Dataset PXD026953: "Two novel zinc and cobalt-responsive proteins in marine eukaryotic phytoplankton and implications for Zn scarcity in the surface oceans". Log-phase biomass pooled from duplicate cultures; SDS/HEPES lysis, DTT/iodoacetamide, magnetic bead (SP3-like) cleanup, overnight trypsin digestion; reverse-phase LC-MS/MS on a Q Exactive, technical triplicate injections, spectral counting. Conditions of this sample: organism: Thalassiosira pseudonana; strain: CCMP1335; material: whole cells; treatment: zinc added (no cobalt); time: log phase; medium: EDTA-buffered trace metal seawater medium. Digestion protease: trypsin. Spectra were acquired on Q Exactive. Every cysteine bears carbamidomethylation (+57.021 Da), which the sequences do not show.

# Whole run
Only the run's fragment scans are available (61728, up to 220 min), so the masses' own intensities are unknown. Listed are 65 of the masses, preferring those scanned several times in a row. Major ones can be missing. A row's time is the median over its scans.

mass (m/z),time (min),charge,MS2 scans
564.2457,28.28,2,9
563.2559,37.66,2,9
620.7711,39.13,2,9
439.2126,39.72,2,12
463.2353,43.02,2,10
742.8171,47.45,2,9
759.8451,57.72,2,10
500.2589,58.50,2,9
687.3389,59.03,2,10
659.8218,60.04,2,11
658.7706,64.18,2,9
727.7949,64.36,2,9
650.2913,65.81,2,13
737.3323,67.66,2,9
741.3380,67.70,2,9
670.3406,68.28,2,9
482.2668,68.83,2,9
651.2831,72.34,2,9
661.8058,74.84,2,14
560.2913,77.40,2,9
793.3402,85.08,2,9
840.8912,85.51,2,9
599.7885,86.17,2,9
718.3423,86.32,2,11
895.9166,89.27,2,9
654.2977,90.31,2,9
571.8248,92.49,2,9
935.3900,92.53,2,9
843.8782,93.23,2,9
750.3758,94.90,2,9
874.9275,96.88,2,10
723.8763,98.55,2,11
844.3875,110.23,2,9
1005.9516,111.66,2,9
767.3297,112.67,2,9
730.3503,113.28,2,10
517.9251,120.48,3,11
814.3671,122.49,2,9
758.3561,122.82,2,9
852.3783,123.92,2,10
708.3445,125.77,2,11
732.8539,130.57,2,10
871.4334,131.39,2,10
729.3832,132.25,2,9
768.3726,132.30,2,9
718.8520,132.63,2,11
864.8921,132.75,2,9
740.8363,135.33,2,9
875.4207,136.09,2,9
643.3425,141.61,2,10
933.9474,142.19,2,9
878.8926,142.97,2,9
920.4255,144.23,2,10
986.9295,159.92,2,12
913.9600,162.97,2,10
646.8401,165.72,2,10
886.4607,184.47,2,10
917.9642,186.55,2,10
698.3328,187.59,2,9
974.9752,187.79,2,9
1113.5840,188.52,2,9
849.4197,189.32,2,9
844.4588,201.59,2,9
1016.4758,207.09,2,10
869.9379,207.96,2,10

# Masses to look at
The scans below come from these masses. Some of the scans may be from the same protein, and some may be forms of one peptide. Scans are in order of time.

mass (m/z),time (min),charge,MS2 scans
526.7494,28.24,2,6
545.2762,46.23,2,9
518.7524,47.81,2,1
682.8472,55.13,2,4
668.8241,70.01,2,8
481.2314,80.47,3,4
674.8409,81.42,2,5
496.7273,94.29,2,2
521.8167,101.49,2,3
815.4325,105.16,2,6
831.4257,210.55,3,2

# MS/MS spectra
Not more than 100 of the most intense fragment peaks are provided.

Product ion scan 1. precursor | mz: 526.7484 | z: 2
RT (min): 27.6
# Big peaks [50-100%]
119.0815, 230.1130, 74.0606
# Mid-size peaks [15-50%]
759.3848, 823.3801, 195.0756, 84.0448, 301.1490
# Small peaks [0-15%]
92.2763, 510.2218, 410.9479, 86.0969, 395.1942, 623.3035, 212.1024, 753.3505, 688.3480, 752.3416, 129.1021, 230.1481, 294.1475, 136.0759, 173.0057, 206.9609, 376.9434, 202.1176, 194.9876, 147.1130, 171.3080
Proposed peptide: TQAEIDTM(+15.99)K (almost certain, 99%)
From: Fucoxanthin chlorophyll a/c light-harvesting protein, lhcr type (Lhcr14, B8C0K4, Thalassiosira pseudonana)
Fragment annotation: a1 = 74.0606 | immonium E-H2O = 84.0448 | immonium L/I = 86.0969 | y1-H2O = 129.1021 | y1 = 147.1130 | a2 = 202.1176 | b2-H2O = 212.1024 | b2 = 230.1130 | y2-CH4SO = 230.1481 | y2 = 294.1475 | b3 = 301.1490 | y3 = 395.1942 | y4 = 510.2218 | y5 = 623.3035 | y6-CH4SO = 688.3480 | y6 = 752.3416 | y7-CH4SO = 759.3848 | y7 = 823.3801

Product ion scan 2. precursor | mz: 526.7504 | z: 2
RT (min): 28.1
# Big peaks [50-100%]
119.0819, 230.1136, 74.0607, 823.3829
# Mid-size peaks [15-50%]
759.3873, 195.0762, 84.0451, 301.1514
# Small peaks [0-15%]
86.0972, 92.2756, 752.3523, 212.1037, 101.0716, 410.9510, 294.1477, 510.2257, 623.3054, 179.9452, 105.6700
The same precursor as scan 1 and at about the same time. Shared peaks include scan 1's b2, b3, y2, y4, y5, y6 and y7.
Proposed peptide: TQAEIDTM(+15.99)K (almost certain, 99%)
From: Fucoxanthin chlorophyll a/c light-harvesting protein, lhcr type (Lhcr14, B8C0K4, Thalassiosira pseudonana)
Fragment annotation: a1 = 74.0607 | immonium E-H2O = 84.0451 | immonium L/I = 86.0972 | immonium Q = 101.0716 | b2-H2O = 212.1037 | b2 = 230.1136 | y2 = 294.1477 | b3 = 301.1514 | y4 = 510.2257 | y5 = 623.3054 | y6 = 752.3523 | y7-CH4SO = 759.3873 | y7 = 823.3829

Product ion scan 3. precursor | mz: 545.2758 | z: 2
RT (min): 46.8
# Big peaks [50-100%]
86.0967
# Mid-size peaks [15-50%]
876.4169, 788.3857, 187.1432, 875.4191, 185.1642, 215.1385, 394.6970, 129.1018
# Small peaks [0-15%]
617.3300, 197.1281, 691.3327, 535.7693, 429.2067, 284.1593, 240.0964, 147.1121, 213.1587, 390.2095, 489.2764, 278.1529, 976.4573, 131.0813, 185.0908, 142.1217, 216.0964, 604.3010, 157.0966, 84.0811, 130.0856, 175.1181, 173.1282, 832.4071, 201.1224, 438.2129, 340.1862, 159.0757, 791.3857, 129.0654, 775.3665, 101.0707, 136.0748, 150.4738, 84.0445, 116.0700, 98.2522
Proposed peptide: ITSPSDVTNR (highly likely, 90%)
From: Pyruvate kinase (PYK1, B8BZT6, Thalassiosira pseudonana)
Fragment annotation: immonium L/I = 86.0967 | int SP-CO = 157.0966 | int VT-CO = 173.1282 | y1 = 175.1181 | int SP = 185.0908 | a2 = 187.1432 | b2-H2O = 197.1281 | int VT = 201.1224 | b2 = 215.1385 | int TN = 216.0964 | b3-H2O = 284.1593 | y3 = 390.2095 | y7(2+) = 394.6970 | y8-H2O(2+) = 429.2067 | y8(2+) = 438.2129 | y4 = 489.2764 | y5 = 604.3010 | y6 = 691.3327 | y7 = 788.3857 | y8 = 875.4191 | y9 = 976.4573

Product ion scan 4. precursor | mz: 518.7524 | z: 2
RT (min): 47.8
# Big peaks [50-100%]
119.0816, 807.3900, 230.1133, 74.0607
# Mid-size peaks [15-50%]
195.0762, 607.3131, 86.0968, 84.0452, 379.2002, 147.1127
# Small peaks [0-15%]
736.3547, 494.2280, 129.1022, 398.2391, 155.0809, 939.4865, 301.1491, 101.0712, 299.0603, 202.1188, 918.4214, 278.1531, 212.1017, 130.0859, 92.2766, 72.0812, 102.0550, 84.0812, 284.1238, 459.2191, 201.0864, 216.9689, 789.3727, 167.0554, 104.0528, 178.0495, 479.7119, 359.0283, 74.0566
Relative to scan 1, the neutral mass is about 15.99 Da lighter. Recurring here: that scan's b2, b3 and y1. Moved by the same mass: scan 1's y2 to 278.1531, y3 to 379.2002, y4 to 494.2280, y5 to 607.3131, y6 to 736.3547.
Proposed peptide: TQAEIDTMK (almost certain, 99%)
From: Fucoxanthin chlorophyll a/c light-harvesting protein, lhcr type (Lhcr14, B8C0K4, Thalassiosira pseudonana)
Fragment annotation: a1 = 74.0607 | immonium E-H2O = 84.0452 | immonium K-NH3 = 84.0812 | immonium L/I = 86.0968 | immonium Q = 101.0712 | immonium E = 102.0550 | immonium M = 104.0528 | y1-H2O = 129.1022 | y1-NH3 = 130.0859 | y1 = 147.1127 | int AE = 201.0864 | a2 = 202.1188 | b2-H2O = 212.1017 | b2 = 230.1133 | y2 = 278.1531 | b3-NH3 = 284.1238 | b3 = 301.1491 | y3 = 379.2002 | y8-H2O(2+) = 459.2191 | y4 = 494.2280 | y5 = 607.3131 | y6 = 736.3547 | y7-H2O = 789.3727 | y7 = 807.3900 | y8-NH3 = 918.4214

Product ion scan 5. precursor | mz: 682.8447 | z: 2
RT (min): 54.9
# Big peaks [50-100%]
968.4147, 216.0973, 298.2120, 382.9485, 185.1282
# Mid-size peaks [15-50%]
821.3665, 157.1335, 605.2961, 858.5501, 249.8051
Proposed peptide: AIIVM(+15.99)SESGNTAR (highly likely, 90%)
From: Pyruvate kinase (PYK1, B8BZT6, Thalassiosira pseudonana)
Fragment annotation: a2 = 157.1335 | b2 = 185.1282 | int NT = 216.0973 | b3 = 298.2120 | y6 = 605.2961 | y8 = 821.3665 | y9 = 968.4147

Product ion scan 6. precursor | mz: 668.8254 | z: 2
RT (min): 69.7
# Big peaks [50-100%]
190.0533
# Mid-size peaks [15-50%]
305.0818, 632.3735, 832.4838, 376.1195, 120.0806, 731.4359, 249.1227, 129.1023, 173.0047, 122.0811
Proposed peptide: (+42.01)-M(+15.99)DAETVSELRK (almost certain, 99%)
From: RS15B, ribosomal protein 15B 40S small ribosomal subunit (RS15B, B8BXM5, Thalassiosira pseudonana)
Fragment annotation: y1-H2O = 129.1023 | b1 = 190.0533 | b2 = 305.0818 | b3 = 376.1195 | y5 = 632.3735 | y6 = 731.4359 | y7 = 832.4838

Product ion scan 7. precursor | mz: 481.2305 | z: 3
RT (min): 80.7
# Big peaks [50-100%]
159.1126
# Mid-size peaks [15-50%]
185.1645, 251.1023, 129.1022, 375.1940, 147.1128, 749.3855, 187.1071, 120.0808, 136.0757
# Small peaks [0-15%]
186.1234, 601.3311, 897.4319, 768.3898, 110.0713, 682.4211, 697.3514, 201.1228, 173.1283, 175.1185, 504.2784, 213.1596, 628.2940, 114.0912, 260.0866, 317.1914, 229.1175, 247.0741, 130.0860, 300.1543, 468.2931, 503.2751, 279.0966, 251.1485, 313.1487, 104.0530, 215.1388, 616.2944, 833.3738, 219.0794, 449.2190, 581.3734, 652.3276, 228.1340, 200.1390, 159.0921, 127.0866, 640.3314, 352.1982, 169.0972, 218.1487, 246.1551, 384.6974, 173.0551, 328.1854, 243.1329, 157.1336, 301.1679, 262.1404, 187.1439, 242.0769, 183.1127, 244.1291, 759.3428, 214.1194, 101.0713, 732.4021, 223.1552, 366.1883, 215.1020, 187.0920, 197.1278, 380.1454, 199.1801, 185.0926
Proposed peptide: SVGDSVEAGHWAAR (almost certain, 99%)
From: Adenosine kinase (AK2, B8C871, Thalassiosira pseudonana)
Fragment annotation: immonium H = 110.0713 | immonium W = 159.0921 | a2 = 159.1126 | b2-H2O = 169.0972 | y1 = 175.1185 | b2 = 187.1071 | int GDS-H2O = 242.0769 | b3 = 244.1291 | y2 = 246.1551 | int GDS = 260.0866 | int VEA = 300.1543 | y3 = 317.1914 | y7(2+) = 384.6974 | y8(2+) = 449.2190 | y4 = 503.2751 | y12(2+) = 628.2940 | y5 = 640.3314 | y6 = 697.3514 | y7 = 768.3898 | y8 = 897.4319

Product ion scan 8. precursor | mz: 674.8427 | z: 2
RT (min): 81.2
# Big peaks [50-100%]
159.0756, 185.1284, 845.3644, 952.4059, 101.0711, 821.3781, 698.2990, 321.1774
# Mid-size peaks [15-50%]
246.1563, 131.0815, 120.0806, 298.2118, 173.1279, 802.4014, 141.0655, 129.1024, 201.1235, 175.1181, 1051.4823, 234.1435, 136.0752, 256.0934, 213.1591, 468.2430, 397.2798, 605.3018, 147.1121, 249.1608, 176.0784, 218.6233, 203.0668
Relative to scan 5, this peptide measures about 16.00 Da lighter. Shared peaks include that scan's b2, b3, y6 and y8. Shifted by that mass: scan 5's y9 to 952.4059.
Proposed peptide: AIIVMSESGNTAR (highly likely, 90%)
From: Pyruvate kinase (PYK1, B8BZT6, Thalassiosira pseudonana)
Fragment annotation: y1 = 175.1181 | b2 = 185.1284 | y2 = 246.1563 | b3 = 298.2118 | b4 = 397.2798 | y6 = 605.3018 | y8 = 821.3781 | y9 = 952.4059 | y10 = 1051.4823

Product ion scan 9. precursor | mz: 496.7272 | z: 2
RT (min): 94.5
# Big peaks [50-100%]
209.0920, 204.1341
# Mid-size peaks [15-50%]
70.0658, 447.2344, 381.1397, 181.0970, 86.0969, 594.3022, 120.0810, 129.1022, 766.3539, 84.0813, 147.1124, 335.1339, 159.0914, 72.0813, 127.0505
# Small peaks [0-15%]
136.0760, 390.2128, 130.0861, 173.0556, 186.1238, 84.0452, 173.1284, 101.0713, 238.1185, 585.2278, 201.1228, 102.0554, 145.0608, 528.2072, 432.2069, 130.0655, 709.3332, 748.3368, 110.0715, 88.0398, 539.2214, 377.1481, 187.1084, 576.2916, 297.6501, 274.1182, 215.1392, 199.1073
Proposed peptide: EPGDFGWGK (almost certain, 99%)
From: Fucoxanthin chlorophyll a/c light-harvesting protein, lhcr type (Lhcr14, B8C0K4, Thalassiosira pseudonana)
Fragment annotation: immonium P = 70.0658 | immonium E-H2O = 84.0452 | immonium K-NH3 = 84.0813 | immonium D = 88.0398 | a1 = 102.0554 | immonium F = 120.0810 | y1-H2O = 129.1022 | y1-NH3 = 130.0861 | int GD-CO = 145.0608 | y1 = 147.1124 | immonium W = 159.0914 | int GD = 173.0556 | y2-H2O = 186.1238 | y2-NH3 = 187.1084 | a2 = 199.1073 | y2 = 204.1341 | b2-H2O = 209.0920 | int GDFG = 377.1481 | b4-H2O = 381.1397 | y3 = 390.2128 | y8(2+) = 432.2069 | y4 = 447.2344 | b5-H2O = 528.2072 | b6-H2O = 585.2278 | y5 = 594.3022 | y6 = 709.3332 | y7-H2O = 748.3368 | y7 = 766.3539

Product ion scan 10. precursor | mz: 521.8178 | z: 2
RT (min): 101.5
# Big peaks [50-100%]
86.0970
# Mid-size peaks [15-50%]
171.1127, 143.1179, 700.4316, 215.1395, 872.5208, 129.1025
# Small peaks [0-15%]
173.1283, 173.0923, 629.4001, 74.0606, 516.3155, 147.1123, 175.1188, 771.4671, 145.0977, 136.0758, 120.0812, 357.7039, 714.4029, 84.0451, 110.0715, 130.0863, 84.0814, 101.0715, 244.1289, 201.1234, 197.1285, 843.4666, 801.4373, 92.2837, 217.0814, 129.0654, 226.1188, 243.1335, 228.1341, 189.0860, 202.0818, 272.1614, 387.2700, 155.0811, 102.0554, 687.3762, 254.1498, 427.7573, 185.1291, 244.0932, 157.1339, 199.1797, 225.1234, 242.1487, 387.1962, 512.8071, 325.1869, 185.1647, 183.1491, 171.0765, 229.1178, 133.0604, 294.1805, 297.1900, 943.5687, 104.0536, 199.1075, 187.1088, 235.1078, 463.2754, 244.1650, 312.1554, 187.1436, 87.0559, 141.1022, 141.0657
Proposed peptide: VATAAIEVLR (highly likely, 85%); or VATAALEVLR (less likely, 15%)
The sequence fits with Ile and with Leu.
From: Ornithine aminotransferase (THAPSDRAFT_27892, B8BZE7, Thalassiosira pseudonana)
Fragment annotation (top candidate): immonium T = 74.0606 | immonium E-H2O = 84.0451 | immonium L/I = 86.0970 | immonium E = 102.0554 | a2 = 143.1179 | int AT-CO = 145.0977 | int AT-H2O = 155.0811 | int AI-CO = 157.1339 | b2 = 171.1127 | int AT = 173.0923 | y1 = 175.1188 | int AI = 185.1291 | int EV-CO = 201.1234 | int IE-CO = 215.1395 | int IE-H2O = 225.1234 | int ATA-H2O = 226.1188 | int EV = 229.1178 | int IE = 243.1335 | int ATA = 244.1289 | a3 = 244.1650 | b3-H2O = 254.1498 | b3 = 272.1614 | b4-H2O = 325.1869 | y3 = 387.2700 | y8-H2O(2+) = 427.7573 | y9-H2O(2+) = 463.2754 | prec-H2O(2+) = 512.8071 | y4 = 516.3155 | y5 = 629.4001 | y6 = 700.4316 | y7 = 771.4671 | y8 = 872.5208 | y9 = 943.5687

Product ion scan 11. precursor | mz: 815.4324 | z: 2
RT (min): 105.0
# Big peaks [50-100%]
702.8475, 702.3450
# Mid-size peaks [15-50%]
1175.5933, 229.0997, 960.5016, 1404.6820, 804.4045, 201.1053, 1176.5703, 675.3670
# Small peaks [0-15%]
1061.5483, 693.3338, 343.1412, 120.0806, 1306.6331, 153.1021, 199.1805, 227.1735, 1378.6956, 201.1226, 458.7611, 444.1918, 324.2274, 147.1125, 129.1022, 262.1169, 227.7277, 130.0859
Proposed peptide: ILPMNTGVEGGETAIK (almost certain, 99%)
From: Ornithine aminotransferase (THAPSDRAFT_27892, B8BZE7, Thalassiosira pseudonana)
Fragment annotation: y1-H2O = 129.1022 | y1-NH3 = 130.0859 | y1 = 147.1125 | a2 = 199.1805 | int PM-CO = 201.1053 | b2 = 227.1735 | int PM = 229.0997 | b3 = 324.2274 | int PMN = 343.1412 | int PMNT = 444.1918 | y7 = 675.3670 | y14-H2O(2+) = 693.3338 | y14(2+) = 702.3450 | y14(2+) 13C = 702.8475 | y8 = 804.4045 | y10 = 960.5016 | y11 = 1061.5483 | y12 = 1175.5933 | y13 = 1306.6331

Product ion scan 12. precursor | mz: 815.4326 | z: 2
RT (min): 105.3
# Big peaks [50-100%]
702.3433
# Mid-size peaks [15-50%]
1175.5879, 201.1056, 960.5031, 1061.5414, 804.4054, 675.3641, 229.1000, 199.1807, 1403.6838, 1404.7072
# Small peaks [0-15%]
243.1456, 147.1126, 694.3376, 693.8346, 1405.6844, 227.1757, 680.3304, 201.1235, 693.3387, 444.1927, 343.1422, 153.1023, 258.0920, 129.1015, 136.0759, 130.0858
Same precursor as scan 11 and at about the same time. Shared peaks include that scan's b2, y1, y7, y8, y10, y11, y12 and y14(2+).
Proposed peptide: ILPMNTGVEGGETAIK (highly likely, 90%)
From: Ornithine aminotransferase (THAPSDRAFT_27892, B8BZE7, Thalassiosira pseudonana)
Fragment annotation: y1-H2O = 129.1015 | y1-NH3 = 130.0858 | y1 = 147.1126 | a2 = 199.1807 | int PM-CO = 201.1056 | b2 = 227.1757 | int PM = 229.1000 | int PMN = 343.1422 | int PMNT = 444.1927 | y7 = 675.3641 | y14-H2O(2+) = 693.3387 | y14-NH3(2+) = 693.8346 | y14-NH3(2+) 13C = 694.3376 | y14(2+) = 702.3433 | y8 = 804.4054 | y10 = 960.5031 | y11 = 1061.5414 | y12 = 1175.5879 | y14 = 1403.6838

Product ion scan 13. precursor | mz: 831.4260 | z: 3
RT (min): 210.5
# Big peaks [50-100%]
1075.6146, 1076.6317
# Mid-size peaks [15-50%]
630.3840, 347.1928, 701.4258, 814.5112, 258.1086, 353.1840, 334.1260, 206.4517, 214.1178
Proposed peptide: EQLVDTNGAGDAFVGGFLAGLLAEK (highly likely, 90%)
From: Adenosine kinase (AK2, B8C871, Thalassiosira pseudonana)
Fragment annotation: int VGG = 214.1178 | b2 = 258.1086 | y3 = 347.1928 | b3-H2O = 353.1840 | y6 = 630.3840 | y7 = 701.4258 | y8 = 814.5112 | y11 = 1075.6146

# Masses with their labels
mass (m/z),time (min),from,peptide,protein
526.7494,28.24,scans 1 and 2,TQAEIDTM(+15.99)K,Lhcr14
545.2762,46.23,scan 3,ITSPSDVTNR,PYK1
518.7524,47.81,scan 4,TQAEIDTMK,Lhcr14
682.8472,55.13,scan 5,AIIVM(+15.99)SESGNTAR,PYK1
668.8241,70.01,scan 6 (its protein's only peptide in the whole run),(+42.01)-M(+15.99)DAETVSELRK,RS15B (rests on one peptide)
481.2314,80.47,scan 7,SVGDSVEAGHWAAR,AK2
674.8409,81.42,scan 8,AIIVMSESGNTAR,PYK1
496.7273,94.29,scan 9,EPGDFGWGK,Lhcr14
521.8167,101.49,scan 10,VATAAIEVLR,Ornithine aminotransferase (B8BZE7)
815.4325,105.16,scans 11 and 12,ILPMNTGVEGGETAIK,Ornithine aminotransferase (B8BZE7)
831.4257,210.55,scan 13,EQLVDTNGAGDAFVGGFLAGLLAEK,AK2

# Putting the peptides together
- Scans 1, 2, 4 and 9: 2 peptides of Fucoxanthin chlorophyll a/c light-harvesting protein, lhcr type (Lhcr14, B8C0K4, Thalassiosira pseudonana). These scans cover residues 150-158 and 164-172 of its 203 residues.
- Scans 3, 5 and 8: 2 peptides of Pyruvate kinase (PYK1, B8BZT6, Thalassiosira pseudonana). These scans cover residues 22-31 and 412-424 of its 510 residues.
- Scans 7 and 13: 2 peptides of Adenosine kinase (AK2, B8C871, Thalassiosira pseudonana). These scans cover residues 281-319 of its 337 residues.
- Scans 10, 11 and 12: 2 peptides of Ornithine aminotransferase (THAPSDRAFT_27892, B8BZE7, Thalassiosira pseudonana). These scans cover residues 141-156 and 339-348 of its 455 residues.